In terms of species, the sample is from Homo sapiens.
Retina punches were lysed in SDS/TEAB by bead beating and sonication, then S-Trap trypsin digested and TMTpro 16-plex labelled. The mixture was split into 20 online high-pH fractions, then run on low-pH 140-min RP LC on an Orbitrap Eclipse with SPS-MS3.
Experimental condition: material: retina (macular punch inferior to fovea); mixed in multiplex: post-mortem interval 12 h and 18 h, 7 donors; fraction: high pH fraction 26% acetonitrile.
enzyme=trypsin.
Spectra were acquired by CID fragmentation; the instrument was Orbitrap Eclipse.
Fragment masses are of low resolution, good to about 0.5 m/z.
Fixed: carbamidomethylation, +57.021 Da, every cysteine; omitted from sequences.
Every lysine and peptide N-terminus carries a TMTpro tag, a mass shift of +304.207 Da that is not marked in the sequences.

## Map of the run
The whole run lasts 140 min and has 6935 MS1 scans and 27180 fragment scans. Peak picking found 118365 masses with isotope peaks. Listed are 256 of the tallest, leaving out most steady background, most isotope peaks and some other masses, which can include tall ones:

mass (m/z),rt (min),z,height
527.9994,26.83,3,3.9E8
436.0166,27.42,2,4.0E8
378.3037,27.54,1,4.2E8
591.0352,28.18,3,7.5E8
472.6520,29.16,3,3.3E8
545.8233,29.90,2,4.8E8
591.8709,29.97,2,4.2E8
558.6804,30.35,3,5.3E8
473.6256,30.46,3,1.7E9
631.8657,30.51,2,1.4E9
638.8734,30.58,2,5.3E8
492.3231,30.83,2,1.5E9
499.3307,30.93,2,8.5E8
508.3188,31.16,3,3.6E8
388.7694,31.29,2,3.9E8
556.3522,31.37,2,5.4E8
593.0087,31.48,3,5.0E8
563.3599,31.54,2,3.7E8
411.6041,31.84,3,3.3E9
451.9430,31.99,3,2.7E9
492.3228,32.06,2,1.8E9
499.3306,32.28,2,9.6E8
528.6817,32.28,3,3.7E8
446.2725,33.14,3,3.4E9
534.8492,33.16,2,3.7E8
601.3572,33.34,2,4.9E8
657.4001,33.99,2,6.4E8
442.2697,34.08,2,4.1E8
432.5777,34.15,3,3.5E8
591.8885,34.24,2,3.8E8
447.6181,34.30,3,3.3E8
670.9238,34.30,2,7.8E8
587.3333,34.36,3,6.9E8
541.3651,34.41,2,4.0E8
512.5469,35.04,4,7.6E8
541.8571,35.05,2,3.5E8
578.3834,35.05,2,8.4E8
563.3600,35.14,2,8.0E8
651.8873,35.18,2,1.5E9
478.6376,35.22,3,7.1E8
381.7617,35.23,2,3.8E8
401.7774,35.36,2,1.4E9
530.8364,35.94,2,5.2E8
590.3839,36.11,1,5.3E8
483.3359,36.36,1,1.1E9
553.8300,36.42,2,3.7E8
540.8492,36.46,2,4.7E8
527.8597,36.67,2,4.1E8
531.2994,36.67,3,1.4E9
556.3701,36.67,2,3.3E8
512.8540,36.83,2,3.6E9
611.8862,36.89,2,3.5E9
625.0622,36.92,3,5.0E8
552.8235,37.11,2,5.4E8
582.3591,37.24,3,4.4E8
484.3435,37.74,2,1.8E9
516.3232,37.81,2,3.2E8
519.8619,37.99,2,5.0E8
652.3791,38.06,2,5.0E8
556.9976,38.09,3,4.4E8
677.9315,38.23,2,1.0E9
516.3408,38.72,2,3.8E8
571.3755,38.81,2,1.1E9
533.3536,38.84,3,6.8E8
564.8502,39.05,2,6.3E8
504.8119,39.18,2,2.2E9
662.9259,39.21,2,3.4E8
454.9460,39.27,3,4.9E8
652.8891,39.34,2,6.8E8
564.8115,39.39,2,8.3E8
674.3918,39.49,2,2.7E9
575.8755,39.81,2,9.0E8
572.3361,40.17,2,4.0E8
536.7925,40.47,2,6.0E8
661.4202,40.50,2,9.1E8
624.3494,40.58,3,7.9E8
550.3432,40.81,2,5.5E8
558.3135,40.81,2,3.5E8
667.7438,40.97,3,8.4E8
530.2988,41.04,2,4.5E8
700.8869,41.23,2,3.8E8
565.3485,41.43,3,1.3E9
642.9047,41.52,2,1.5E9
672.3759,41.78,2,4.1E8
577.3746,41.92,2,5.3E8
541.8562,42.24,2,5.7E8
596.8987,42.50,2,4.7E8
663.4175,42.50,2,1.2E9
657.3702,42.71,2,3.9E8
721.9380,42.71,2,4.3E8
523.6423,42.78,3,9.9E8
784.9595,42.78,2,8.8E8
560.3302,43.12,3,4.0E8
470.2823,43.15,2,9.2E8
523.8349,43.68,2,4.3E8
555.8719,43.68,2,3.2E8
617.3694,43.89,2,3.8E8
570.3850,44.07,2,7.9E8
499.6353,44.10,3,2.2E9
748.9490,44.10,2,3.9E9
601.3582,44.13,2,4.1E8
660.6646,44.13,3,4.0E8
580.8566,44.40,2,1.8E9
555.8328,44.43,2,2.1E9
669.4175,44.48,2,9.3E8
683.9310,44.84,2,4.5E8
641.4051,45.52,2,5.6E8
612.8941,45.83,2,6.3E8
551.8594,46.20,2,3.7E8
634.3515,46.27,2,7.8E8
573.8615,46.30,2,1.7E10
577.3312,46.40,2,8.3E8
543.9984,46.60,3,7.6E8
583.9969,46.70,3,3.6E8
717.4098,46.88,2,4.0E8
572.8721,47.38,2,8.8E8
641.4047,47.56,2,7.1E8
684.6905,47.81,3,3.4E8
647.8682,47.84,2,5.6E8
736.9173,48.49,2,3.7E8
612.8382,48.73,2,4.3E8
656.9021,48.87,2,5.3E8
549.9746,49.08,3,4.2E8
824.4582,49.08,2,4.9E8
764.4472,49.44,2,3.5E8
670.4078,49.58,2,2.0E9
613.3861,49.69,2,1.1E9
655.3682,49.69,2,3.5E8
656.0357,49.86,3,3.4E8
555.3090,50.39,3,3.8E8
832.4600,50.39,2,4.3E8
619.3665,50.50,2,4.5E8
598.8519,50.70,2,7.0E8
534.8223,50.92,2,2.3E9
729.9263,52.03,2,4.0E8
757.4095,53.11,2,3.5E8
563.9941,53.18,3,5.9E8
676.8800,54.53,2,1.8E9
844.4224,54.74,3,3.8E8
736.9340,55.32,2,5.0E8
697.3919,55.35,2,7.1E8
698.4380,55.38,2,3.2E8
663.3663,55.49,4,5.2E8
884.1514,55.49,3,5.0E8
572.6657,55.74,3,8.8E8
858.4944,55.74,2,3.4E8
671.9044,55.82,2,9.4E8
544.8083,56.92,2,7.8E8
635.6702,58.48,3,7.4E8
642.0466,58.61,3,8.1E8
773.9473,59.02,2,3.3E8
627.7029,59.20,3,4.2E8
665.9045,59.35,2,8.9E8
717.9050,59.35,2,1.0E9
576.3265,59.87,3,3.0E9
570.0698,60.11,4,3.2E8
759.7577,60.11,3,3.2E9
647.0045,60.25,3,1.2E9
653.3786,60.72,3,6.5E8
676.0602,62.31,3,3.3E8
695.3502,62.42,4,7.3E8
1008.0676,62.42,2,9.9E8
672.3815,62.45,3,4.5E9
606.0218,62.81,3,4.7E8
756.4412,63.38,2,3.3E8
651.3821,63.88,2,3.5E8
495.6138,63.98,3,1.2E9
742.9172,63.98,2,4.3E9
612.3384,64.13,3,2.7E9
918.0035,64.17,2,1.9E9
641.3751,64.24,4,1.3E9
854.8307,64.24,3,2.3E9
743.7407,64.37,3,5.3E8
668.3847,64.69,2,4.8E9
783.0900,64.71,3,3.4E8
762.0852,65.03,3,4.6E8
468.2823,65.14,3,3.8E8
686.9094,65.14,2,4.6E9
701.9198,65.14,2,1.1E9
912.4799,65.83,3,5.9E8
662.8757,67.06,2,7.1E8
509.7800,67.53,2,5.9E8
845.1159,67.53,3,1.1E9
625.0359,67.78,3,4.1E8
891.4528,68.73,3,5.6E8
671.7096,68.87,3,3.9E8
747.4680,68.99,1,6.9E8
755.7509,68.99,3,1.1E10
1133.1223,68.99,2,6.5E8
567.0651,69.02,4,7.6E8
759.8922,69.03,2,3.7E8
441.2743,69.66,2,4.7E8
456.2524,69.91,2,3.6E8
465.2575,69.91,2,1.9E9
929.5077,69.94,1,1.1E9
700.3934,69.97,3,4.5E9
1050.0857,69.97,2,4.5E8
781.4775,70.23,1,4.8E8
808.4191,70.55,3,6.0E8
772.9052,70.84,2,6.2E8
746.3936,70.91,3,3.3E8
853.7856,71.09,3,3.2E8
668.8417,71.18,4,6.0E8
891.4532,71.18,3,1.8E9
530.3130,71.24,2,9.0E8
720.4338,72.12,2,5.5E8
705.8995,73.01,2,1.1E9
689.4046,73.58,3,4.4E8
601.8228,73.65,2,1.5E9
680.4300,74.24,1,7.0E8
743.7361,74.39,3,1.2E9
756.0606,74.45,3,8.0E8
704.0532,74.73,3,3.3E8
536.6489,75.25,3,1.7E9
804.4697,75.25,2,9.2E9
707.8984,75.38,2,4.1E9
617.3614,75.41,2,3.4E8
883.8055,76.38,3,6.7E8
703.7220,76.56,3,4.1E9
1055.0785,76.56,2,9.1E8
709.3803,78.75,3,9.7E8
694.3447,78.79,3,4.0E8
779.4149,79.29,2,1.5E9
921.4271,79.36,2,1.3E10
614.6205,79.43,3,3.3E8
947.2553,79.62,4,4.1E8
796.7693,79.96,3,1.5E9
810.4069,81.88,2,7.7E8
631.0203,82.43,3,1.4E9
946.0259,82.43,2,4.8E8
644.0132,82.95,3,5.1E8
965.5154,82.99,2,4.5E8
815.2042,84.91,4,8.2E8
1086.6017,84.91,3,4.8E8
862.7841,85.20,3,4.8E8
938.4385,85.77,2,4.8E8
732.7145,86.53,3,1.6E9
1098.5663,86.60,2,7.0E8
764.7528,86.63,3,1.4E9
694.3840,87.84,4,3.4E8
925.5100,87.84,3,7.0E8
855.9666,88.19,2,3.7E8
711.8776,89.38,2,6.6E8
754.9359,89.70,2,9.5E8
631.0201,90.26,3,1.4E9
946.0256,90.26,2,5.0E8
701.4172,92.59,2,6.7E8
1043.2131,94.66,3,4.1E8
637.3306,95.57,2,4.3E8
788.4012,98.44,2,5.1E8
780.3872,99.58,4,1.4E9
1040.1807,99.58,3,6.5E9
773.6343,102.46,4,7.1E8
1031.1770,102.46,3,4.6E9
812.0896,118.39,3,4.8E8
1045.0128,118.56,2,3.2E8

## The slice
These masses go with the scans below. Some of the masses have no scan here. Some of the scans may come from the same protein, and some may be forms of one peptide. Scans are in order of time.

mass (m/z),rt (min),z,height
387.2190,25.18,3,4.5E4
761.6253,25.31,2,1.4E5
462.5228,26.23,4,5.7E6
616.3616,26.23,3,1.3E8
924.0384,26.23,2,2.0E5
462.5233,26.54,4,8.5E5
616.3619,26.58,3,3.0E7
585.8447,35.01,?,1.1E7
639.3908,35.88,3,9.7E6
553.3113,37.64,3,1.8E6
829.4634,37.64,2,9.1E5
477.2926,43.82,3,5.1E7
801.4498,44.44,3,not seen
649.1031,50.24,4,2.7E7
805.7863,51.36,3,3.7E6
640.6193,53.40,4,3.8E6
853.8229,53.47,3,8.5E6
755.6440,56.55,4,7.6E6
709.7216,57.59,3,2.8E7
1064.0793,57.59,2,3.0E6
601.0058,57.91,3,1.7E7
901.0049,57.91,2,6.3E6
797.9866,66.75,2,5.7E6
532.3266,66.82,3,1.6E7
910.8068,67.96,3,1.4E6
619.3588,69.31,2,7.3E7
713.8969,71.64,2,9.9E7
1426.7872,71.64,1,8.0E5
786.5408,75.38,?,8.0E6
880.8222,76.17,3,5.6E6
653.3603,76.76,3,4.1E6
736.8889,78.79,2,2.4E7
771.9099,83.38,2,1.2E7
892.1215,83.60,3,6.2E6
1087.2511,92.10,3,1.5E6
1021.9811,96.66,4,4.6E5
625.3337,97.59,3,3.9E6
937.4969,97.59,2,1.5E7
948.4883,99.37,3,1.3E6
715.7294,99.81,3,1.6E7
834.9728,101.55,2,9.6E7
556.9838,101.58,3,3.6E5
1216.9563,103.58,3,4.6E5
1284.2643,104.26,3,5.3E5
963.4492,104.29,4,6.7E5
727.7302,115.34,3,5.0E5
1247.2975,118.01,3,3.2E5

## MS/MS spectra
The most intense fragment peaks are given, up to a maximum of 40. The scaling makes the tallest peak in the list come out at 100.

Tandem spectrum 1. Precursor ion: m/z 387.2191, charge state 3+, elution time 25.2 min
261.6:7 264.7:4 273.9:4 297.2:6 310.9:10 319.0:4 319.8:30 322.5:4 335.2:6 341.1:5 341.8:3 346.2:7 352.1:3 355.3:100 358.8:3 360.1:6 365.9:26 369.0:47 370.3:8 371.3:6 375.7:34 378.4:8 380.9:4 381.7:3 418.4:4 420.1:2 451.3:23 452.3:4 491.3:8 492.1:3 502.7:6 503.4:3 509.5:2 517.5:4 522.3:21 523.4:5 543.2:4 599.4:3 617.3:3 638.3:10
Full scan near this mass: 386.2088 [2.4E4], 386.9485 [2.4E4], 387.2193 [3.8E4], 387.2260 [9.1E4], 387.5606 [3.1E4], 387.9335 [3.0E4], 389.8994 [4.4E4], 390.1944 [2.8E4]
Peak annotations: 451.3: y3 +IYR | 522.3: y4 +A | 638.3: b3 +FEG | 319.8: b3^2 | 523.4: y4 13C
Candidate: FEGAIYR (85%)

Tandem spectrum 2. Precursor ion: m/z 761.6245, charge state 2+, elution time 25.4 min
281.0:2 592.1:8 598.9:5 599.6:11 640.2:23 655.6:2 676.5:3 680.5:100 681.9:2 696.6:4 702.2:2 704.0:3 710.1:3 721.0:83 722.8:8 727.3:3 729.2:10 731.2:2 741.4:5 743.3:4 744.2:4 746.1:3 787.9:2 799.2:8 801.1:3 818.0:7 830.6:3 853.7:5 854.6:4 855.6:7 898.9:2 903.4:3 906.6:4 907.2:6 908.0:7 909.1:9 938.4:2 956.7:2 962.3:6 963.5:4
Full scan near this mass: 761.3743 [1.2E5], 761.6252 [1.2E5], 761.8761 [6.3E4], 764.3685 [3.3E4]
Peak annotations: none
Candidate: no confident match

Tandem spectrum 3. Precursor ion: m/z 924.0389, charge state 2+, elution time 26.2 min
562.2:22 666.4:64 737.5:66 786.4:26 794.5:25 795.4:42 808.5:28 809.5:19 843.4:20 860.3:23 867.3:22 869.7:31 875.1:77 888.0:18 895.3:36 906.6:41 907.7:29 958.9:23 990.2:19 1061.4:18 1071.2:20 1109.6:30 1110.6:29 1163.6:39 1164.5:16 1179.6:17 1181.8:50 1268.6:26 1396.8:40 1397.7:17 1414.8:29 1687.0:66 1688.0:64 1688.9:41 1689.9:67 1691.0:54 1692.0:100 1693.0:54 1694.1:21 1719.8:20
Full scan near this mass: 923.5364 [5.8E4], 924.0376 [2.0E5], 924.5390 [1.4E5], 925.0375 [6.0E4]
Peak annotations: 666.4: y3 +SQK | 795.4: y4 +E | 1110.6: y7 +GEE | 737.5: b1 +K | 794.5: b2 +G | 1181.8: b5 +EEE | 1268.6: b6 +S | 1396.8: b7 +Q | 906.6: b3-NH3 | 907.7: b3-NH3 13C | 1397.7: b7 13C
Candidate: KGEEESQK (99%)

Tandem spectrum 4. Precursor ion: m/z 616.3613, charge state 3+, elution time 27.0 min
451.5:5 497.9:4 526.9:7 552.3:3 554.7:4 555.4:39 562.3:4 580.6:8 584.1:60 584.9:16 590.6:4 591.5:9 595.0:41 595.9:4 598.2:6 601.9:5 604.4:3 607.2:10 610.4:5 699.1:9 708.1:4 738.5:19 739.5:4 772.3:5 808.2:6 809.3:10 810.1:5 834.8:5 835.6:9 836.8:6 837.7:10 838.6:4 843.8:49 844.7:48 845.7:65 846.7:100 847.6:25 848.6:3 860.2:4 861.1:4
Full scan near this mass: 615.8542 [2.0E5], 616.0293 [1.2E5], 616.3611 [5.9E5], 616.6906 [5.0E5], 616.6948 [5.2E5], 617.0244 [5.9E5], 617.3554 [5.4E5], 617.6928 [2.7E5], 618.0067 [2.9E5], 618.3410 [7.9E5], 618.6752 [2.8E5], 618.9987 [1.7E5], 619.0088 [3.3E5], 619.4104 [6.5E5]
Peak annotations: 451.5: y1 +K | 580.6: y2 +E | 738.5: y4 +GT | 708.1: y7^2 +EKD | 555.4: b4^2 | 584.1: b5^2 +G | 835.6: y5-H2O | 699.1: b7^2 or y7-H2O^2 | 739.5: y4 13C
Candidate: QEKDGTEK (90%)

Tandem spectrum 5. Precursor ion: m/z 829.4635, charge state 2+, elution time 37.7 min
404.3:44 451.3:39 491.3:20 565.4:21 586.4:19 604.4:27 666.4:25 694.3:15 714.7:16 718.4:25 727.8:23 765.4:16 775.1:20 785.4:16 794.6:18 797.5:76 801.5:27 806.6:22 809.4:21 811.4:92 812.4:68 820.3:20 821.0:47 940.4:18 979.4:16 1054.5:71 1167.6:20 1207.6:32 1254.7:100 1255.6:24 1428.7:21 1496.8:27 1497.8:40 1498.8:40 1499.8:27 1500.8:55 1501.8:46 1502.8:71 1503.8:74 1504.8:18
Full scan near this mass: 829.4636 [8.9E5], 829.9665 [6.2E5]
Peak annotations: 451.3: y1 +K | 565.4: y2 +N | 666.4: y3 +T | 940.4: y5 +NC | 1054.5: y6 +N | 1167.6: y7 +I | 1254.7: y8 +S | 404.3: b1 +V | 491.3: b2 +S | 604.4: b3 +I | 718.4: b4 +N | 1207.6: b8 | 809.4: y4-NH3 | 586.4: b3-H2O | 820.3: p-H2O^2 | 1255.6: y8 13C
Candidate: VSINNCTNK (99%)

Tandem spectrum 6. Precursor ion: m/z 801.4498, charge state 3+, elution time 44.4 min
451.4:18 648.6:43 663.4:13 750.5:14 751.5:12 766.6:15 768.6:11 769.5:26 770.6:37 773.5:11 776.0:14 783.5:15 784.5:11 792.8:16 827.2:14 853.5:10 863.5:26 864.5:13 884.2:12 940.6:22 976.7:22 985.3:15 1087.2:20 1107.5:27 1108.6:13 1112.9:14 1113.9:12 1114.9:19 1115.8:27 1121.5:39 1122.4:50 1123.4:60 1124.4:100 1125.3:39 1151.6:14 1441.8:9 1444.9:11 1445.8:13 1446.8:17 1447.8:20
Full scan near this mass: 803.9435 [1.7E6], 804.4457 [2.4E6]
Peak annotations: 451.4: y1 +K | 750.5: y4 +NNA | 648.6: y6^2 +KL | 985.3: y12^2 | 1107.5: b7 | 827.2: b9^2 +KL | 884.2: b10^2 +N | 976.7: b12^2 +NA | 770.6: y8^2 or b8^2 | 863.5: y5 or b5 | 1108.6: b7 13C
Candidate: ENLSDEDKLNNAK (99%)

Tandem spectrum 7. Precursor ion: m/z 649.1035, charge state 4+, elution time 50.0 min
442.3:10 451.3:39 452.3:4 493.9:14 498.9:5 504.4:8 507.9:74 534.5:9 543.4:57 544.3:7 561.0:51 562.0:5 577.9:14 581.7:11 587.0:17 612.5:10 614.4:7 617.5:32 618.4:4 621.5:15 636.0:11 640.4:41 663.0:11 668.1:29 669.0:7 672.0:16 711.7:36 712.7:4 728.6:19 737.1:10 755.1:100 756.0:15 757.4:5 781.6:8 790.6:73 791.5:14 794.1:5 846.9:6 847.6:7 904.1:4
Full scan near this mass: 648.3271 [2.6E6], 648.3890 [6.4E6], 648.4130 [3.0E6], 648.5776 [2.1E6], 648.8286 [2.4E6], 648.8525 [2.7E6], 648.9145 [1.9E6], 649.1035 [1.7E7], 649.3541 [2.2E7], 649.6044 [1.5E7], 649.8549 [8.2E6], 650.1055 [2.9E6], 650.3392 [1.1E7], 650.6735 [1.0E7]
Peak annotations: 451.3: y1 +K | 504.4: y6^2 | 561.0: y7^2 +I | 617.5: y8^2 +I | 668.1: y9^2 +T | 711.7: y10^2 +S | 755.1: y11^2 +S | 790.6: y12^2 +A | 904.1: y14^2 +NL | 442.3: b1 +H | 507.9: b6^2 | 587.0: b8^2 +AS | 794.1: b12^2 | 581.7: b13^3 +R | 621.5: b9-H2O^2 | 672.0: b10-H2O^2 | 728.6: b11-H2O^2 | 543.4: a2 or b7^2 | 452.3: y1 13C
Candidate: HEDTNLASSTIIRPGMDK (98%)

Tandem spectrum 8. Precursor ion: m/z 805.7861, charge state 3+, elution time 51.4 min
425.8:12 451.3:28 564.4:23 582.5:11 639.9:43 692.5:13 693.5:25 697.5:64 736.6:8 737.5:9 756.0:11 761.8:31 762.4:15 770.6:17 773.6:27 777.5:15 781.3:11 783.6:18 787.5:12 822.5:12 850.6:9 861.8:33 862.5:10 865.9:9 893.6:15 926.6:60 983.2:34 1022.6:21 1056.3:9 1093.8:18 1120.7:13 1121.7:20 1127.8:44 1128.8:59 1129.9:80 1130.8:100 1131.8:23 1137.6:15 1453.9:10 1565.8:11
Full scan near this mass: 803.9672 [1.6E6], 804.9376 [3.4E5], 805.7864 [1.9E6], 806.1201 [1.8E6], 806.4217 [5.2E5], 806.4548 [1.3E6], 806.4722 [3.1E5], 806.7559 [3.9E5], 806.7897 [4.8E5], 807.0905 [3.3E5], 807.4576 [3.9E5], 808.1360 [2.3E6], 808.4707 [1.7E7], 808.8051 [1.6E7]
Peak annotations: 451.3: y1 +K | 564.4: y2 +L | 693.5: y3 +E | 822.5: y4 +E | 893.6: y5 +A | 1022.6: y6 +E | 1137.6: y7 +D | 1565.8: y11 | 783.6: y11^2 | 737.5: b1 +K | 850.6: b2 +L | 425.8: b2^2 | 582.5: b5^2 +PSE | 639.9: b6^2 +D | 697.5: b7^2 +D | 761.8: b8^2 +E | 861.8: b10^2 +AE | 926.6: b11^2 +E | 983.2: b12^2 +L
Candidate: KLPSEDDEAEELK (99%)

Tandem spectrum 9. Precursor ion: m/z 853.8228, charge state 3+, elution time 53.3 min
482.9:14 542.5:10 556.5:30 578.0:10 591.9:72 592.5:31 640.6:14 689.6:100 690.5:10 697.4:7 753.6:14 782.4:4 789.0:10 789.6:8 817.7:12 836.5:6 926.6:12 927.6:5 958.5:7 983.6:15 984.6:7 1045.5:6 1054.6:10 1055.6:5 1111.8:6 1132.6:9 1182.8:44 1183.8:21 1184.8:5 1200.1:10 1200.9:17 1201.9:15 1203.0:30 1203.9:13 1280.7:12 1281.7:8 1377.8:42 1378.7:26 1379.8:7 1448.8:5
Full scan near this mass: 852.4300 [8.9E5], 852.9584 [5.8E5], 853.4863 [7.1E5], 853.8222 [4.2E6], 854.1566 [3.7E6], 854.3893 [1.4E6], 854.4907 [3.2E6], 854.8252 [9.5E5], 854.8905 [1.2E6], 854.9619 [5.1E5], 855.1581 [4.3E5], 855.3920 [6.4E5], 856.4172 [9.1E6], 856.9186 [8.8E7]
Peak annotations: 926.6: y9 | 983.6: y10 +G | 1054.6: y11 +A | 592.5: y12^2 +E | 1280.7: y13 +P | 1377.8: y14 +P | 689.6: y14^2 | 1448.8: y15 +A | 482.9: b3^2 +KVQ | 1111.8: b4 +F | 556.5: b4^2 | 1182.8: b5 +A | 591.9: b5^2 | 640.6: b6^2 +P | 753.6: b8^2 +PE | 789.0: b9^2 +A | 817.7: b10^2 +G | 927.6: y9 13C | 984.6: y10 13C | 1055.6: y11 13C | 1183.8: b5 13C | 1281.7: y13 13C | 1378.7: y14 13C
Candidate: KVQFAPPEAGPGPSAQTIR (99%)

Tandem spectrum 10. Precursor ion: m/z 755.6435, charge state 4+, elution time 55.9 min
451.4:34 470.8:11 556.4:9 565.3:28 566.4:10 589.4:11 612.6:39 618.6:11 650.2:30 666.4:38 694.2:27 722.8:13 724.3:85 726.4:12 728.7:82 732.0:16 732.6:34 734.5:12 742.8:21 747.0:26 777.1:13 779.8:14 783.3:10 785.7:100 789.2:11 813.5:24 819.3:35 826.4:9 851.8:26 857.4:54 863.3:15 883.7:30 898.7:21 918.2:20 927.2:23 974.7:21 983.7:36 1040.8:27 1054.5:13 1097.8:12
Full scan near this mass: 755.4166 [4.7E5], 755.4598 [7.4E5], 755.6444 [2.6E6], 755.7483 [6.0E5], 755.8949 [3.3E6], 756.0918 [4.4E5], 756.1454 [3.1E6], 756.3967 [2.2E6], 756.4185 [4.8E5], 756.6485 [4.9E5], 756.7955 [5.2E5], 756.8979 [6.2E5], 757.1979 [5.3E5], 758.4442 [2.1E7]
Compared with scan 5, this peptide measures about 1361.63 Da heavier. Shared peaks include that scan's y1, y2, y3 and y6.
Peak annotations: 451.4: y1 +K | 565.3: y2 +N | 666.4: y3 +T | 826.4: y4 +C | 470.8: y5^2 +N | 1054.5: y6 +N | 734.5: y10^2 | 777.1: b11^2 | 883.7: b13^2 +NV | 927.2: b14^2 +S | 983.7: b15^2 +I | 1040.8: b16^2 +N | 694.2: b16^3 | 1097.8: b17^2 +N | 785.7: b18^3 +C | 819.3: b19^3 +T | 857.4: b20^3 +N | 918.2: b14-H2O^2 | 974.7: b15-H2O^2 | 566.4: y2 13C
Candidate: EVHYHGEPISVNVSINNCTNK (99%)

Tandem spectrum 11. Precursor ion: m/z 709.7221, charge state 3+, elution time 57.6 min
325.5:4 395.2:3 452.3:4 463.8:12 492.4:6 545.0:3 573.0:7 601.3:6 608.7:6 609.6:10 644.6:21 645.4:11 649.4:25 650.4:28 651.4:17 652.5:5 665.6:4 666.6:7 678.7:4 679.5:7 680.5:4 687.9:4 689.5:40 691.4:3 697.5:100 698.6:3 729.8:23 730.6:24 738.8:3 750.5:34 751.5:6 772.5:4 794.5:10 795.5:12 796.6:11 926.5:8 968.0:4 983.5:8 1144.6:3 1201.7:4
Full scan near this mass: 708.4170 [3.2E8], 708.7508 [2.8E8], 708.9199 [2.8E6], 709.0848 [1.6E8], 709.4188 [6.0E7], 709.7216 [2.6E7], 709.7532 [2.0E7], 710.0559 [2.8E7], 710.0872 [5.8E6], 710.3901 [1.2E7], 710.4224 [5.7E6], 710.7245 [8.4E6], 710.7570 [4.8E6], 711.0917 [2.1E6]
Relative to scan 9, the neutral mass is about 432.30 Da lighter. The peaks in common include scan 9's y9, y10 and y14^2. Moved by the same mass, divided by the ion's charge: that scan's b4 to 679.5 (b3 here), b5 to 750.5 (b4 here), b10^2 to 601.3 (b9^2 here).
Peak annotations: 772.5: y7 | 926.5: y9 +PG | 463.8: y9^2 | 983.5: y10 +G | 492.4: y10^2 | 689.5: y14^2 | 679.5: b3 +VQF | 750.5: b4 +A | 1144.6: b8 | 1201.7: b9 +G | 601.3: b9^2 | 678.7: b11^2 +PG | 968.0: b17-H2O^2 | 680.5: b3 13C | 751.5: b4 13C
Candidate: VQFAPPEAGPGPSAQTIR (90%)

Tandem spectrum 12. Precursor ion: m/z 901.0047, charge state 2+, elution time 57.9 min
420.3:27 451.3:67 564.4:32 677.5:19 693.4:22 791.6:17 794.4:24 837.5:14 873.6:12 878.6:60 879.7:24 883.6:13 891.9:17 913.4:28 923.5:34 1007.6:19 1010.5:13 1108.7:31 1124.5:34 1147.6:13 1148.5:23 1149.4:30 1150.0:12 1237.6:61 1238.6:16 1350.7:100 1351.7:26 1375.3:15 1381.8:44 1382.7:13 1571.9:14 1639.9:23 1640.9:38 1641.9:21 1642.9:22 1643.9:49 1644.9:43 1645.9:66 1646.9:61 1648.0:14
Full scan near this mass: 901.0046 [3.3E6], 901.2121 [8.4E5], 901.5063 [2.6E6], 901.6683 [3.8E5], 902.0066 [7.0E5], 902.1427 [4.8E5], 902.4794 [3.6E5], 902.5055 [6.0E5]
Peak annotations: 451.3: y1 +K | 564.4: y2 +I | 677.5: y3 +L | 791.6: y4 +N | 878.6: y5 +S | 1007.6: y6 +E | 1108.7: y7 +T | 1381.8: y9 +CL | 420.3: b1 +D | 693.4: b3 +CL | 794.4: b4 +T | 923.5: b5 +E | 1010.5: b6 +S | 1124.5: b7 +N | 1237.6: b8 +L | 1350.7: b9 +I | 891.9: p-H2O^2 | 879.7: y5 13C | 1238.6: b8 13C | 1351.7: b9 13C | 1382.7: y9 13C
Candidate: DCLTESNLIK (99%)

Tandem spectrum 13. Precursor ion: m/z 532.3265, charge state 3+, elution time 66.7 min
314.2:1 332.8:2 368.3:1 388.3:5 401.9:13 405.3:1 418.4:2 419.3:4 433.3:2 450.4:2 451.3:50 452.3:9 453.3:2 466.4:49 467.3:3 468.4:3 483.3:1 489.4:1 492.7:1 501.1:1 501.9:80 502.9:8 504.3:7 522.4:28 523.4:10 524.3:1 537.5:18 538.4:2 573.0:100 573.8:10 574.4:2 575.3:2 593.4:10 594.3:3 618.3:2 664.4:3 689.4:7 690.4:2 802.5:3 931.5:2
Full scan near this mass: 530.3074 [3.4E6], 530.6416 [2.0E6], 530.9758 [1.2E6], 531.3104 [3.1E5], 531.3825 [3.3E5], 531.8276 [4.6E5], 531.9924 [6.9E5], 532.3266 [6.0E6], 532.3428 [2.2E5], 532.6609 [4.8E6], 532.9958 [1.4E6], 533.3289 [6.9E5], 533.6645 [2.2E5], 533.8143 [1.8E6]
Peak annotations: 451.3: y1 +K | 522.4: y2 +A | 593.4: y3 +A | 664.4: y4 +A | 689.4: b4 | 802.5: b5 +L | 401.9: b5^2 | 466.4: b6^2 +E | 501.9: b7^2 +A | 537.5: b8^2 +A | 573.0: b9^2 +A | 504.3: y2-H2O | 388.3: y5-H2O^2 | 452.3: y1 13C | 523.4: y2 13C | 594.3: y3 13C | 690.4: b4 13C
Candidate: ELAALEAAAK (99%)

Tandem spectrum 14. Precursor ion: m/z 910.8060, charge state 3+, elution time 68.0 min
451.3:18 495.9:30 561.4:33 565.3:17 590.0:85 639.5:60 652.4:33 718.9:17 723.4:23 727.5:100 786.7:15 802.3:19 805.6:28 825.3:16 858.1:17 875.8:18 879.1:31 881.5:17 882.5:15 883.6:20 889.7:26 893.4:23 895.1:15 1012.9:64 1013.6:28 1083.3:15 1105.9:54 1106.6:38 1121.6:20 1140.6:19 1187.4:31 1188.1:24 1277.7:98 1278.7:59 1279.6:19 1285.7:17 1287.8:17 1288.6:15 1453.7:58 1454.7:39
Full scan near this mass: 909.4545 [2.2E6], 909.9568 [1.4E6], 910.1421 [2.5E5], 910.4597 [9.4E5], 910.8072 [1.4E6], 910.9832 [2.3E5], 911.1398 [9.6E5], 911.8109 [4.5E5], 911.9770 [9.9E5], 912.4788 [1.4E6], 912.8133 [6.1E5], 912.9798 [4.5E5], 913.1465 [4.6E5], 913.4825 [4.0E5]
Peak annotations: 451.3: y1 +K | 565.3: y2 +N | 652.4: y3 +S | 723.4: y4 +A | 881.5: y6 +SA | 1453.7: y12 | 727.5: y12^2 | 805.6: y14^2 +GV | 1121.6: b8 | 561.4: b8^2 | 590.0: b9^2 +G | 1277.7: b10 +V | 639.5: b10^2 | 1140.6: b21^2 | 1278.7: b10 13C | 1454.7: y12 13C
Candidate: DPLGASYLGVPSDADSSAASNK (90%)

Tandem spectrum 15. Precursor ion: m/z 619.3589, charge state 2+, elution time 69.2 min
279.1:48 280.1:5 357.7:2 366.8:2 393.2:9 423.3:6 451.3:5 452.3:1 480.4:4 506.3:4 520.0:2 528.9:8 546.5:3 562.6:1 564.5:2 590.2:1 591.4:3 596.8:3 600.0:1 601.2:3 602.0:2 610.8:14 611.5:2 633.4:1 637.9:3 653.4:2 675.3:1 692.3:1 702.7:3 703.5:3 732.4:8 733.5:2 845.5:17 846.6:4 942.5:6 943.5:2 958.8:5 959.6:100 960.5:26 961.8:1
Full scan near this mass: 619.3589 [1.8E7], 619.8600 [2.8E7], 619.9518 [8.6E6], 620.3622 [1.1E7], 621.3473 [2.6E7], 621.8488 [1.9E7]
Peak annotations: 279.1: y2 +PY | 393.2: y3 +N | 506.3: y4 +L | 546.5: b3 +VAA | 633.4: b4 +S | 732.4: b5 +V | 845.5: b6 +L | 959.6: b7 +N | 942.5: b7-NH3 | 733.5: b5 13C | 846.6: b6 13C | 943.5: b7-NH3 13C | 960.5: b7 13C
Candidate: VAASVLNPY (99%)

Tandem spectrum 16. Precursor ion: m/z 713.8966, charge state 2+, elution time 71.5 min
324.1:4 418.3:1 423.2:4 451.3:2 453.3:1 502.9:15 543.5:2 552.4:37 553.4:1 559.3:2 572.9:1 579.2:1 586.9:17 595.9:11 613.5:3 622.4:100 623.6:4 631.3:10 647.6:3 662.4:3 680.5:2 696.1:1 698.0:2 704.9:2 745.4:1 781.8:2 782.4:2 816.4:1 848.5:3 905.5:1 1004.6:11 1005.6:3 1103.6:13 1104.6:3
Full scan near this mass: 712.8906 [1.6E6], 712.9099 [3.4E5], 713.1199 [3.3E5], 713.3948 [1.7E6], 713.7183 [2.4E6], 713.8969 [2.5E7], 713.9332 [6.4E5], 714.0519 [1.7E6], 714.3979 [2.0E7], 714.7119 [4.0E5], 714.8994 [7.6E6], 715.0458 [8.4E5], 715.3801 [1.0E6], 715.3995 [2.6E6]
Peak annotations: 324.1: y3 +SAF | 423.2: y4 +V | 418.3: b1 +L | 848.5: b5 | 1004.6: b7 +GV | 1103.6: b8 +V | 1005.6: b7 13C | 1104.6: b8 13C
Candidate: LSNTQGVVSAF (90%)

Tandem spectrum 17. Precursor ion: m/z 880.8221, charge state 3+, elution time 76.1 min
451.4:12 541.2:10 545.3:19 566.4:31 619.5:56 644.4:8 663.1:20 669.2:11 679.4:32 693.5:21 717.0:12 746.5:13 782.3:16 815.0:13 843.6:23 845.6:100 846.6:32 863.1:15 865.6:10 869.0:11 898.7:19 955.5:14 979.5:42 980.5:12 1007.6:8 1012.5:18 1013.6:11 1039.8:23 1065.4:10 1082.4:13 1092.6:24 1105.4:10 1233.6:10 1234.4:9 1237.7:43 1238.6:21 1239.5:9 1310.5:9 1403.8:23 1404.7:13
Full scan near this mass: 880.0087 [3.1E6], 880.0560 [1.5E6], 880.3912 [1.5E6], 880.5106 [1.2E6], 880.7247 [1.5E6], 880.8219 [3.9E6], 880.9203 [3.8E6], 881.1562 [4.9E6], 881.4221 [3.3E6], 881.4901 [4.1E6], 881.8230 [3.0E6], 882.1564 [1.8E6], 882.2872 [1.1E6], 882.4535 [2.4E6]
Peak annotations: 545.3: y4 | 644.4: y5 +V | 955.5: y8 +PLT | 1012.5: y9 +G | 1237.7: y11 +PQ | 663.1: y12^2 +S | 898.7: y17^2 | 746.5: b4 | 845.6: b5 +V | 1403.8: b11 | 815.0: b13^2 +PQ | 843.6: b14^2 +G | 1105.4: b19^2 | 1233.6: b21^2 +QE | 693.5: b11-H2O^2 | 1039.8: b18-H2O^2 | 619.5: y11^2 or a3 | 846.6: b5 13C | 1238.6: y11 13C | 1404.7: b11 13C
Candidate: TLQVVPAESSSPQGPLTVLQER (90%)

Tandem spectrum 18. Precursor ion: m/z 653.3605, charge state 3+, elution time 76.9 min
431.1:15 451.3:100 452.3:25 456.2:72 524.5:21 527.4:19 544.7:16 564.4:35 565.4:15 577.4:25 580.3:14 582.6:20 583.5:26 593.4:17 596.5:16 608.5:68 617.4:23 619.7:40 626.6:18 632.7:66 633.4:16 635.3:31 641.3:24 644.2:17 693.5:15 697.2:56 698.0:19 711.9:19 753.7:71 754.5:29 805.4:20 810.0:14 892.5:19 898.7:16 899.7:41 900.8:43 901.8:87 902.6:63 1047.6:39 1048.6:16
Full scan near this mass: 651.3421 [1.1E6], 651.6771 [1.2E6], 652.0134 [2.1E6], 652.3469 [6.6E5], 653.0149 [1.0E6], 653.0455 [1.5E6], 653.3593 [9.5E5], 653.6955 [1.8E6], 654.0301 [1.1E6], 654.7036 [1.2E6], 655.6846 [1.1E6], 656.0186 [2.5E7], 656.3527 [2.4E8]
Peak annotations: 593.4: y5 | 805.4: y7 +VI | 1047.6: y9 +LE | 524.5: y9^2 | 456.2: b5^2 | 577.4: b7^2 +LE | 711.9: b10^2 +VIG | 892.5: b13^2 +LTF | 810.0: b12-H2O^2 | 1048.6: y9 13C
Candidate: YGRDDLEVIGLTFR (90%)

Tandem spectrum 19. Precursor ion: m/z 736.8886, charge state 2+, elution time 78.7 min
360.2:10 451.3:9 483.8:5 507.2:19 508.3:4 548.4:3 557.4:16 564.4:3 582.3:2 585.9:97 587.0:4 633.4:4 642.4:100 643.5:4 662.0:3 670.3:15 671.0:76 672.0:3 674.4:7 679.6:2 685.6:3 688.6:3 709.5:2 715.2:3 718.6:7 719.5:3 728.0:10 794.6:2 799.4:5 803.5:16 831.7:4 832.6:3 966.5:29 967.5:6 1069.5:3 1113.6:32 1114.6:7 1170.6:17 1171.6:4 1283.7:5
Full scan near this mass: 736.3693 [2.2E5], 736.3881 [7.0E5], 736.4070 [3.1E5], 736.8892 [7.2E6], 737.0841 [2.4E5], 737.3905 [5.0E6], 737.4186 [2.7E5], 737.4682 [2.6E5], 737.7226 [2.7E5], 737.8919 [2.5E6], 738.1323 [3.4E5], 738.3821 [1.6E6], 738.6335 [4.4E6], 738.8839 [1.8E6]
Peak annotations: 360.2: y4 | 507.2: y5 +F | 670.3: y6 +Y | 799.4: y7 +E | 1069.5: y10 +GNV | 674.4: b4 | 803.5: b5 +E | 966.5: b6 +Y | 1113.6: b7 +F | 1170.6: b8 +G | 1283.7: b9 +L | 557.4: b3-H2O | 728.0: p-H2O^2 | 508.3: y5 13C | 967.5: b6 13C | 1114.6: b7 13C | 1171.6: b8 13C
Candidate: VGNVEYFGLGN (99%)

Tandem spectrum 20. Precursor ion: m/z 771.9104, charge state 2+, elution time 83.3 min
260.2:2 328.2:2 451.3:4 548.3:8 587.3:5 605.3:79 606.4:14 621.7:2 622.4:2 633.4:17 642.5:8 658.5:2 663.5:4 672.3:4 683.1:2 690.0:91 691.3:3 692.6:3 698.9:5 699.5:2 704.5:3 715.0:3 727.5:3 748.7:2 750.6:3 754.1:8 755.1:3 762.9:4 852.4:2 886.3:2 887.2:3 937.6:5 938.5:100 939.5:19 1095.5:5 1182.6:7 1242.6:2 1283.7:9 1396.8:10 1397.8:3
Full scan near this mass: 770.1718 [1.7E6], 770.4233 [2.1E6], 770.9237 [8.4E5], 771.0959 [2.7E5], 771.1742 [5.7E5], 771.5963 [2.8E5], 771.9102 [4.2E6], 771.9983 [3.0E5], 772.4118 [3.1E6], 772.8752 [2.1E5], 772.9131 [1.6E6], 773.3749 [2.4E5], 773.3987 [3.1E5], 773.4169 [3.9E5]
Peak annotations: 260.2: y2 +LQ | 605.3: y5 +PFT | 704.5: b4 | 938.5: b6 +AY | 1182.6: b8 +PF | 1283.7: b9 +T | 1396.8: b10 +L | 587.3: y5-H2O | 762.9: p-H2O^2 | 606.4: y5 13C | 939.5: b6 13C | 1397.8: b10 13C
Candidate: LGDNAYPFTLQ (99%)

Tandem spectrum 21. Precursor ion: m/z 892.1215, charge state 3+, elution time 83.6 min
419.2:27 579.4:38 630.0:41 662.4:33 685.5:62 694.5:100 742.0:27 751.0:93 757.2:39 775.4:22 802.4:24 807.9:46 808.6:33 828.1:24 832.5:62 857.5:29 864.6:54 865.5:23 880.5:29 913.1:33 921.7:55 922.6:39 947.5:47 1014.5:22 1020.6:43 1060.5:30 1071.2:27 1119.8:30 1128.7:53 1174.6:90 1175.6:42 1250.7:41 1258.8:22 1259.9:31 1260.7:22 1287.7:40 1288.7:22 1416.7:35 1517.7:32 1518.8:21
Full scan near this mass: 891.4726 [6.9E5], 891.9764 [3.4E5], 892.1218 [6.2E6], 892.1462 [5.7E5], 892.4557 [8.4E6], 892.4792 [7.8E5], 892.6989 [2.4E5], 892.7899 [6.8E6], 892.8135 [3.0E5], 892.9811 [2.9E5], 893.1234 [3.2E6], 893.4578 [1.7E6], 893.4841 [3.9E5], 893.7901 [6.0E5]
Peak annotations: 419.2: y3 +MIR | 832.5: y7 | 947.5: y8 +D | 1060.5: y9 +L | 1174.6: y10 +N | 1287.7: y11 +I | 1416.7: y12 +E | 1517.7: y13 +T | 828.1: y14^2 +H | 662.4: b3 +PME | 775.4: b4 +I | 1020.6: b7 +SGT | 579.4: b8^2 +H | 1258.8: b9 +T | 630.0: b9^2 | 694.5: b10^2 +E | 751.0: b11^2 +I | 807.9: b12^2 +N | 864.6: b13^2 +L | 921.7: b14^2 +D | 1014.5: b16^2 +NA | 1071.2: b17^2 +I | 1128.7: b18^2 +D | 1250.7: b20^2 +MI | 685.5: b10-H2O^2 | 742.0: b11-H2O^2 | 913.1: b14-H2O^2 | 1119.8: b18-H2O^2 | 1175.6: y10 13C | 1288.7: y11 13C | 1518.8: y13 13C
Candidate: PMEISGTHTEINLDNAIDMIR (99%)

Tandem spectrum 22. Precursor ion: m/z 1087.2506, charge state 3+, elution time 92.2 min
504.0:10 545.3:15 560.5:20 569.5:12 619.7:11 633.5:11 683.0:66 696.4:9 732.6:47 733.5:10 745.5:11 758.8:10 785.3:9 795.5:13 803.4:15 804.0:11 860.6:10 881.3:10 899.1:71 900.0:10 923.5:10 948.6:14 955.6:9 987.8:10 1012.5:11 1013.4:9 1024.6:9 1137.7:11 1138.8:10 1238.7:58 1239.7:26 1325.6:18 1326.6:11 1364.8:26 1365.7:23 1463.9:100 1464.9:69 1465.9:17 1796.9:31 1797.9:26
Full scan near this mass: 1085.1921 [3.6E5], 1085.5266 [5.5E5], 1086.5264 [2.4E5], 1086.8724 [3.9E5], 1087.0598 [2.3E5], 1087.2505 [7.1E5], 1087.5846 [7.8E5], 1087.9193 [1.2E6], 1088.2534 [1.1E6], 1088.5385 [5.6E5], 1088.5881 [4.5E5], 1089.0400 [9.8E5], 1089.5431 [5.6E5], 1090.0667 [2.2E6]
Relative to scan 17, the neutral mass is about 619.29 Da heavier. Recurring here: that scan's y4, y8, y9 and y17^2.
Peak annotations: 545.3: y4 | 745.5: y6 +TV | 955.6: y8 +PL | 1012.5: y9 +G | 1238.7: y11 +PQ(deam) | 1325.6: y12 +S | 1796.9: y17 | 899.1: y17^2 | 948.6: y18^2 +V | 696.4: b3 +DLY | 795.5: b4 +V | 923.5: b5 +Q | 1024.6: b6 +T | 1137.7: b7 +L | 569.5: b7^2 | 633.5: b8^2 +Q | 1364.8: b9 +V | 683.0: b9^2 | 1463.9: b10 +V | 732.6: b10^2 | 881.3: b13^2 +PAE | 1013.4: y9 13C | 1138.8: b7 13C | 1239.7: y11 13C | 1326.6: y12 13C | 1365.7: b9 13C | 1464.9: b10 13C | 1797.9: y17 13C
Candidate: DLYVQTLQVVPAESSSPQ(deam)GPLTVLQER (95%)

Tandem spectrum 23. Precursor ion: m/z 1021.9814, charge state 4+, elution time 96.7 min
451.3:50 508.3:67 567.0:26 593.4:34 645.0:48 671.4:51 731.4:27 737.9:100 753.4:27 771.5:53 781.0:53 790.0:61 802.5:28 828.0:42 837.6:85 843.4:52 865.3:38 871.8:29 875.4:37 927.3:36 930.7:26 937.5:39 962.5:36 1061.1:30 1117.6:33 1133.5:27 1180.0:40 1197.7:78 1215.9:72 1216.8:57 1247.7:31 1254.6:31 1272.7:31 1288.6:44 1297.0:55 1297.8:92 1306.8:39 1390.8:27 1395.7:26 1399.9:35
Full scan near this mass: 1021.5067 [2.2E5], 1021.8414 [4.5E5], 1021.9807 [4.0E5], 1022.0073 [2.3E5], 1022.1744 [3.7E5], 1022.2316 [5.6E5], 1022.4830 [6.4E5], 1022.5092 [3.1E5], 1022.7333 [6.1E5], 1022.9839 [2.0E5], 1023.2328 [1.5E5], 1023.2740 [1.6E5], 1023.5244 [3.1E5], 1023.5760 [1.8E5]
Peak annotations: 451.3: y1 +K | 508.3: y2 +G | 671.4: y3 +Y | 843.4: y5 +GD | 1288.6: y9 | 645.0: y9^2 | 737.9: y10^2 +W | 1061.1: y16^2 | 1117.6: y17^2 +L | 1197.7: y18^2 +C | 731.4: b4 | 802.5: b5 +A | 962.5: b6 +C | 1247.7: b21-H2O^2
Candidate: VVDIACGSGDAQTLCLTDDDTVWSWGDGDYGK (90%)

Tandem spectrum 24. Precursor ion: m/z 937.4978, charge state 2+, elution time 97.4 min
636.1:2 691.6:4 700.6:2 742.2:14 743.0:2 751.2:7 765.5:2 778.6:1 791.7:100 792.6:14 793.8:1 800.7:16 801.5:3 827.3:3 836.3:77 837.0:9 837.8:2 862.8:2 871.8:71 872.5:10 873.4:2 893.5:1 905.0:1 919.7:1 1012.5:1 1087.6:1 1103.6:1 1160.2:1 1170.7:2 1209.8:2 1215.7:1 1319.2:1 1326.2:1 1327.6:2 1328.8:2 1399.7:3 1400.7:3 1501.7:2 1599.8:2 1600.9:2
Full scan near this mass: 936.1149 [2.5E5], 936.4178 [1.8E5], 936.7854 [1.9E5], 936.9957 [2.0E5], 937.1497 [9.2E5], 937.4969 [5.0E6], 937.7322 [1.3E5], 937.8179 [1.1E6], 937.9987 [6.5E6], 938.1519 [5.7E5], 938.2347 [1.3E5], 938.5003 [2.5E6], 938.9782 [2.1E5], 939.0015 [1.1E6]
Peak annotations: 1399.7: b9 | 1400.7: b9 13C
Candidate: TVFIQEFTETVAAN (85%)

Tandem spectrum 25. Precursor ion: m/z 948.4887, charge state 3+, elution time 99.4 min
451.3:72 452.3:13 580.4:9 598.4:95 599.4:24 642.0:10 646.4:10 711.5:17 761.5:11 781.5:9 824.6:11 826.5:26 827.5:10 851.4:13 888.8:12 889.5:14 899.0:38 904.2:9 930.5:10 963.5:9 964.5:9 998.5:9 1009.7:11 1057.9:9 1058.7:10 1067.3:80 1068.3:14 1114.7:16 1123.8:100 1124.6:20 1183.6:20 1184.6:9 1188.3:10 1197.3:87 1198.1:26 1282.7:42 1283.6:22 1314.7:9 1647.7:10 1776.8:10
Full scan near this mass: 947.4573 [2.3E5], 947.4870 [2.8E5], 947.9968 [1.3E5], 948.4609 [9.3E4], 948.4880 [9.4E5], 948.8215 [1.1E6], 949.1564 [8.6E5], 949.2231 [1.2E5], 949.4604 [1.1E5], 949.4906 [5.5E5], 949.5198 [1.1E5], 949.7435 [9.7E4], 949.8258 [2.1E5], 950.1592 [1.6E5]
Peak annotations: 451.3: y1 +K | 598.4: y2 +F | 711.5: y3 +L | 826.5: y4 +D | 781.5: y10^2 | 646.4: b3 +IDI | 761.5: b4 +D | 963.5: b6 +N(deam)S | 1183.6: b8 +GY | 1282.7: b9 +V | 642.0: b9^2 | 1647.7: b12 +SDY | 824.6: b12^2 | 1776.8: b13 +E | 888.8: b13^2 | 1009.7: b15^2 +LQ | 1067.3: b16^2 +D | 1123.8: b17^2 +L | 1197.3: b18^2 +F | 580.4: y2-H2O | 1114.7: b17-H2O^2 | 1188.3: b18-H2O^2 | 452.3: y1 13C | 599.4: y2 13C | 827.5: y4 13C | 1184.6: b8 13C | 1283.6: b9 13C
Candidate: IDIDN(deam)SGYVSDYELQDLFK (95%)

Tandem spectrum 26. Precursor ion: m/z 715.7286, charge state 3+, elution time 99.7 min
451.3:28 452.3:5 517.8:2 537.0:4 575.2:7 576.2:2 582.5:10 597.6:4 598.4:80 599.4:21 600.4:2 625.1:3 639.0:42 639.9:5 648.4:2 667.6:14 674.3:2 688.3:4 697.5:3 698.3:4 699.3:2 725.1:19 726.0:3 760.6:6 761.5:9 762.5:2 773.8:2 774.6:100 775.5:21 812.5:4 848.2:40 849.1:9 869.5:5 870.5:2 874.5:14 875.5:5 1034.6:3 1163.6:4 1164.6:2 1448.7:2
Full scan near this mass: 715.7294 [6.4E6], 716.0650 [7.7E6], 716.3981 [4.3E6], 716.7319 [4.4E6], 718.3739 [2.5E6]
Peak annotations: 451.3: y1 +K | 598.4: y2 +F | 697.5: y3 +V | 812.5: y4 +D | 869.5: y5 +G | 648.4: b3 +DDI | 761.5: b4 +I | 874.5: b5 +I | 1034.6: b6 +C | 1163.6: b7 +E | 582.5: b7^2 | 639.0: b8^2 +I | 667.6: b9^2 +G | 1448.7: b10 +D | 725.1: b10^2 | 774.6: b11^2 +V | 848.2: b12^2 +F | 452.3: y1 13C | 599.4: y2 13C | 762.5: b4 13C | 870.5: y5 13C | 875.5: b5 13C | 1164.6: b7 13C
Candidate: DDIIICEIGDVFK (99%)

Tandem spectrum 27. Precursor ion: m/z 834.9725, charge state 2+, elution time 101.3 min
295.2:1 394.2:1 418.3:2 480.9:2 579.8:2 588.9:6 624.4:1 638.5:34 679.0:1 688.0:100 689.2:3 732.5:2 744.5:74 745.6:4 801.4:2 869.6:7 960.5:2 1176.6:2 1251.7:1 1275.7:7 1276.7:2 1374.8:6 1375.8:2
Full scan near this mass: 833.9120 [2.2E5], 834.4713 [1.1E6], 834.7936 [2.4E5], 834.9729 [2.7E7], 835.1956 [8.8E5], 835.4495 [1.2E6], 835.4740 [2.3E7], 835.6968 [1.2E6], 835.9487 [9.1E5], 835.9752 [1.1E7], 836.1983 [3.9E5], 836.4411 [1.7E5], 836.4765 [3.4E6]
Peak annotations: 295.2: y2 +LY | 394.2: y3 +V | 1251.7: y11 | 418.3: b1 +I | 960.5: b6 | 1176.6: b8 +TD | 1275.7: b9 +V | 1374.8: b10 +V | 1276.7: b9 13C | 1375.8: b10 13C
Candidate: ISVDQITDVVLY (90%)

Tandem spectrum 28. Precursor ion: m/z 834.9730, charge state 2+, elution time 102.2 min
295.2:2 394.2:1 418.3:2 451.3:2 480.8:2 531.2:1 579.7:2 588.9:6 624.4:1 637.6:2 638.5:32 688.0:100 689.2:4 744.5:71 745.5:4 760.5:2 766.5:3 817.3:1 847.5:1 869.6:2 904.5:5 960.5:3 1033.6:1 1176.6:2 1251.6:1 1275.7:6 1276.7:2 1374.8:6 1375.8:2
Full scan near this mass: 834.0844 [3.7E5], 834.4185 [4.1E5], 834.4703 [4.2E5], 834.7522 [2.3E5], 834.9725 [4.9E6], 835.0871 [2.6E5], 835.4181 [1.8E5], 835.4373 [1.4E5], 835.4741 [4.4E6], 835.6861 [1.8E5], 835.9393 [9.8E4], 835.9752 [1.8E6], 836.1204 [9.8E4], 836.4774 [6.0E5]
Same precursor as scan 27. Shared peaks include that scan's b1, b6, b8, b9, b10, y2 and y3.
Peak annotations: 295.2: y2 +LY | 394.2: y3 +V | 418.3: b1 +I | 847.5: b5 | 960.5: b6 +I | 1176.6: b8 +TD | 1275.7: b9 +V | 1374.8: b10 +V | 1276.7: b9 13C | 1375.8: b10 13C
Candidate: ISVDQITDVVLY (90%)

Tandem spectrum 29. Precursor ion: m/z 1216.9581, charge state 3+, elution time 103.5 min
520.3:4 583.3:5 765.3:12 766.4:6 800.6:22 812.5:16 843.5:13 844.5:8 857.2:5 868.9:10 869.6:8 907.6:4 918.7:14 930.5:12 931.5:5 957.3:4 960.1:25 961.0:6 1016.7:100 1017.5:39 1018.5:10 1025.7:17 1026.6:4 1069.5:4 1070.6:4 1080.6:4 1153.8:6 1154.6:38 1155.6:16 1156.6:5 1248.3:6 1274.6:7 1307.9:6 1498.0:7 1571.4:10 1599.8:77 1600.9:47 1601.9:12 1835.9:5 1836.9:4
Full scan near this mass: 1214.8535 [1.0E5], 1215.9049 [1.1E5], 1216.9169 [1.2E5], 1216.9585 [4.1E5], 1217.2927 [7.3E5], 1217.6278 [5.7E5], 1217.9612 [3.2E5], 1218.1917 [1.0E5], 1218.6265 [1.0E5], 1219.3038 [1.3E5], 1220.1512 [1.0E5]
Peak annotations: 520.3: y4 | 843.5: y7 +PLI | 930.5: y8 +S | 1017.5: y9 +S | 1274.6: y12 +GSL | 1599.8: y15 +PDL | 800.6: y15^2 | 857.2: y16^2 +I | 907.6: y17^2 +T | 957.3: y18^2 +V | 1248.3: y23^2 | 1154.6: b7 | 812.5: b11^2 | 868.9: b12^2 +I | 1835.9: b13 +V | 918.7: b13^2 | 1016.7: b15-H2O^2 | 1025.7: b15^2 or b6 | 844.5: y7 13C | 931.5: y8 13C | 1018.5: y9 13C | 1155.6: b7 13C | 1600.9: y15 13C | 1836.9: b13 13C
Candidate: CVGQYLEPDQEIVTIPDLGSLSSPLIDTER (90%)

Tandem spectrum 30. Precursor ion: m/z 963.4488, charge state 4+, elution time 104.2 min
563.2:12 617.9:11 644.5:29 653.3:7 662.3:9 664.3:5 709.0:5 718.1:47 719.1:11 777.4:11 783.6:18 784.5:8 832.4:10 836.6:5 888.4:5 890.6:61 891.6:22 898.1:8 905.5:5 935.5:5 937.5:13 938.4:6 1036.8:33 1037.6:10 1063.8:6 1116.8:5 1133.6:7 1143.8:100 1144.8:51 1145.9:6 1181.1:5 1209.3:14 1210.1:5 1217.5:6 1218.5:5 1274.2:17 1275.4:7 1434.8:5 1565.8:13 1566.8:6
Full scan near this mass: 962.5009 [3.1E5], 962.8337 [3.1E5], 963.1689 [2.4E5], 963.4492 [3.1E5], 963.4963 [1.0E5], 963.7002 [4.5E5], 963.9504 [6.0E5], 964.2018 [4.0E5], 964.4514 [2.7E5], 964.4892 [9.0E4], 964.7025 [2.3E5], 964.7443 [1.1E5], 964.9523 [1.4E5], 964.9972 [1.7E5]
Peak annotations: 563.2: y5 | 662.3: y6 +V | 937.5: y9 +GFA | 1143.8: y21^2 | 1209.3: y22^2 +M | 664.3: b4 | 777.4: b5 +L | 1133.6: b9 | 617.9: b10^2 +T | 653.3: b11^2 +A | 1434.8: b12 +E | 718.1: b12^2 | 1565.8: b13 +M | 783.6: b13^2 | 1036.8: b17^2 | 890.6: y17^2 or b6 | 938.4: y9 13C | 1566.8: b13 13C
Candidate: AGCALLGGETAEMPDMYPPGEYDLAGFAVGAMER (90%)

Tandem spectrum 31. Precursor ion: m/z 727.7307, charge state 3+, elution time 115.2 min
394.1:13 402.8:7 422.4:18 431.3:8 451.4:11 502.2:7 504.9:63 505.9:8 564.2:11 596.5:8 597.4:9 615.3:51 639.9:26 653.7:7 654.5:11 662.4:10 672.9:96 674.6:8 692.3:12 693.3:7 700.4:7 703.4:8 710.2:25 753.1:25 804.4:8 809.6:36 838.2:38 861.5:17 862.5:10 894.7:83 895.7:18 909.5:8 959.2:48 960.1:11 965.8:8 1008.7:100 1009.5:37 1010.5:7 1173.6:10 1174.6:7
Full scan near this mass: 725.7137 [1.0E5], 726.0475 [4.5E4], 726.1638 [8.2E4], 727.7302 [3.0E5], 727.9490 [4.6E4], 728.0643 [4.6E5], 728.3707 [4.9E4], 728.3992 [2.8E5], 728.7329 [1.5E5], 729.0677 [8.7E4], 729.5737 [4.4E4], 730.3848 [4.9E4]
Peak annotations: 394.1: y3 +EVF | 564.2: y5 +GL | 1173.6: y11 | 703.4: b4 | 804.4: b5 +T | 402.8: b5^2 | 861.5: b6 +G | 431.3: b6^2 | 504.9: b7^2 +F | 653.7: b10^2 +PEA | 753.1: b12^2 +QA | 809.6: b13^2 +L | 838.2: b14^2 +G | 894.7: b15^2 +L | 959.2: b16^2 +E | 1008.7: b17^2 or b7 | 862.5: b6 13C | 1174.6: y11 13C
Candidate: GVEITGFPEAQALGLEVF (90%)

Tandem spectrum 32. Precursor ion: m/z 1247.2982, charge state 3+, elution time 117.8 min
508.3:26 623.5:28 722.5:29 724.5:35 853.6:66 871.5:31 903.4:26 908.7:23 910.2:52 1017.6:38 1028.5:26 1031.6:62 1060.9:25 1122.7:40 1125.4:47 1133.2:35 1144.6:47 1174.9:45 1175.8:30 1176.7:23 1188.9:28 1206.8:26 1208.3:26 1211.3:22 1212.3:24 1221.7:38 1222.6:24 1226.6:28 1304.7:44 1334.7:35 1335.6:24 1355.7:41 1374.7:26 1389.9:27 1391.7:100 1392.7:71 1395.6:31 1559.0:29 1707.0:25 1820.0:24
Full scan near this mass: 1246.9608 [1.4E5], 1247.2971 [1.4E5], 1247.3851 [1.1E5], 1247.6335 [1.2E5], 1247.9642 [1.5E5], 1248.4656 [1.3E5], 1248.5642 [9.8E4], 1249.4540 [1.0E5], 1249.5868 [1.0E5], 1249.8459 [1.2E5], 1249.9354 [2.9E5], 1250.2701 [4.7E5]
Peak annotations: 508.3: y2 +GK | 623.5: y3 +D | 724.5: y4 +T | 871.5: y5 +F | 1031.6: y6 +C | 1144.6: y7 +L | 1304.7: y8 +C | 1391.7: y9 +S | 903.4: y13^2 | 1017.6: y15^2 +LD | 722.5: b5 | 908.7: b7 +GE | 1122.7: b9 +TI | 1221.7: b10 +V | 1334.7: b11 +I | 853.6: b14^2 +EEL | 910.2: b15^2 +L | 1060.9: b18^2 +DGE | 1125.4: b19^2 +E | 1174.9: b20^2 +V | 1559.0: b26^2 | 1374.7: y9-NH3 | 1222.6: b10 13C | 1335.6: b11 13C | 1392.7: y9 13C
Candidate: AFGAAGETIVIEELLDGEEVSCLCFTDGK selected as M+1 (99%)

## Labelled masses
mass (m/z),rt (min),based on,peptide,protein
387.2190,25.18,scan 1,FEGAIYR,GART
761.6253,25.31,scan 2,unknown,-
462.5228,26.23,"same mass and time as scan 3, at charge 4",KGEEESQK,ARR3
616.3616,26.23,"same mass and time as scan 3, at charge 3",KGEEESQK,ARR3
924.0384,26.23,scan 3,KGEEESQK,ARR3
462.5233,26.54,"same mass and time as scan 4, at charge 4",QEKDGTEK,-
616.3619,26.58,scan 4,QEKDGTEK,-
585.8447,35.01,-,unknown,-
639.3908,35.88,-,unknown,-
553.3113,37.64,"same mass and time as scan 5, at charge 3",VSINNCTNK,ARR3
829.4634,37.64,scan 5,VSINNCTNK,ARR3
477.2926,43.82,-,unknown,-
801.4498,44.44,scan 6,ENLSDEDKLNNAK,PLS1
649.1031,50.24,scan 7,HEDTNLASSTIIRPGMDK,ARR3
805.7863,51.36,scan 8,KLPSEDDEAEELK,CNGB1
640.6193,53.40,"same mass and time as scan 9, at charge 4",KVQFAPPEAGPGPSAQTIR,ARR3
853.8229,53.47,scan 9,KVQFAPPEAGPGPSAQTIR,ARR3
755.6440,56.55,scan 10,EVHYHGEPISVNVSINNCTNK,ARR3
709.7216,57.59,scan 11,VQFAPPEAGPGPSAQTIR,ARR3
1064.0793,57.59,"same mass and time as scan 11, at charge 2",VQFAPPEAGPGPSAQTIR,ARR3
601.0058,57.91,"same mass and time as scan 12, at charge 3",DCLTESNLIK,TGM2
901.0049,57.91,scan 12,DCLTESNLIK,TGM2
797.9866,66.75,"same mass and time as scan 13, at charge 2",ELAALEAAAK,CNGB1
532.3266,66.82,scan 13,ELAALEAAAK,CNGB1
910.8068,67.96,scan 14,DPLGASYLGVPSDADSSAASNK,HERC2
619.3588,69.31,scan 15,VAASVLNPY,ATP5PO
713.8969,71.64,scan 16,LSNTQGVVSAF,ATP5PO
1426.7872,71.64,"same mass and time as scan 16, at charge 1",LSNTQGVVSAF,ATP5PO
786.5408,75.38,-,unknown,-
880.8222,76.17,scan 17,TLQVVPAESSSPQGPLTVLQER,ARR3
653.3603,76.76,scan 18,YGRDDLEVIGLTFR,ARR3
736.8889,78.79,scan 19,VGNVEYFGLGN,ATP1B1
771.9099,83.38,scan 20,LGDNAYPFTLQ,ARR3
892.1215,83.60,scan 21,PMEISGTHTEINLDNAIDMIR,NNT
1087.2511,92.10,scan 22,DLYVQTLQVVPAESSSPQ(deam)GPLTVLQER,ARR3
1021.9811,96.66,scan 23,VVDIACGSGDAQTLCLTDDDTVWSWGDGDYGK,HERC2
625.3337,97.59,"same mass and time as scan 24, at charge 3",TVFIQEFTETVAAN,ARR3
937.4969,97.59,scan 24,TVFIQEFTETVAAN,ARR3
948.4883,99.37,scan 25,IDIDN(deam)SGYVSDYELQDLFK,PLS1
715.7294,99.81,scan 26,DDIIICEIGDVFK,SAMM50
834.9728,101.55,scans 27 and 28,ISVDQITDVVLY,ARR3
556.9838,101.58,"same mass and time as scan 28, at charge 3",ISVDQITDVVLY,ARR3
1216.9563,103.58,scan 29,CVGQYLEPDQEIVTIPDLGSLSSPLIDTER,HERC2
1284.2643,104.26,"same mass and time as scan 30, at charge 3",AGCALLGGETAEMPDMYPPGEYDLAGFAVGAMER,GART
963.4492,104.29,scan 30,AGCALLGGETAEMPDMYPPGEYDLAGFAVGAMER,GART
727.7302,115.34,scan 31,GVEITGFPEAQALGLEVF,GART
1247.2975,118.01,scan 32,AFGAAGETIVIEELLDGEEVSCLCFTDGK selected as M+1,GART

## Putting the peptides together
- Scans 1, 30, 31 and 32: 4 peptides of Trifunctional purine biosynthetic protein adenosine-3 (GART, P22102). These scans cover residues 179-207, 351-368, 412-418 and 562-595 of its 1010 residues.
- Scans 3, 5, 7, 9, 10, 11, 17, 18, 20, 22, 24, 27 and 28: 12 peptides of Arrestin-C (ARR3, P36575). These scans cover residues 59-72, 74-100, 105-115, 167-185, 203-223, 230-241, 249-262, 292-309 and 371-378 of its 388 residues.
- Scans 6 and 25: 2 peptides of Plastin-1 (PLS1, Q14651). These scans cover residues 23-41 and 573-585 of its 629 residues.
- Scans 8 and 13: 2 peptides of Cyclic nucleotide-gated channel beta-1 (CNGB1, Q14028). These scans cover residues 514-526 and 1138-1147 of its 1251 residues.
- Scans 14, 23 and 29: 3 peptides of E3 ubiquitin-protein ligase HERC2 (HERC2, O95714). These scans cover residues 1278-1307, 3345-3366 and 4145-4176 of its 4834 residues.
- Scans 15 and 16: 2 peptides of ATP synthase peripheral stalk subunit OSCP, mitochondrial (ATP5PO, P48047). These scans cover residues 74-82 and 118-128 of its 213 residues.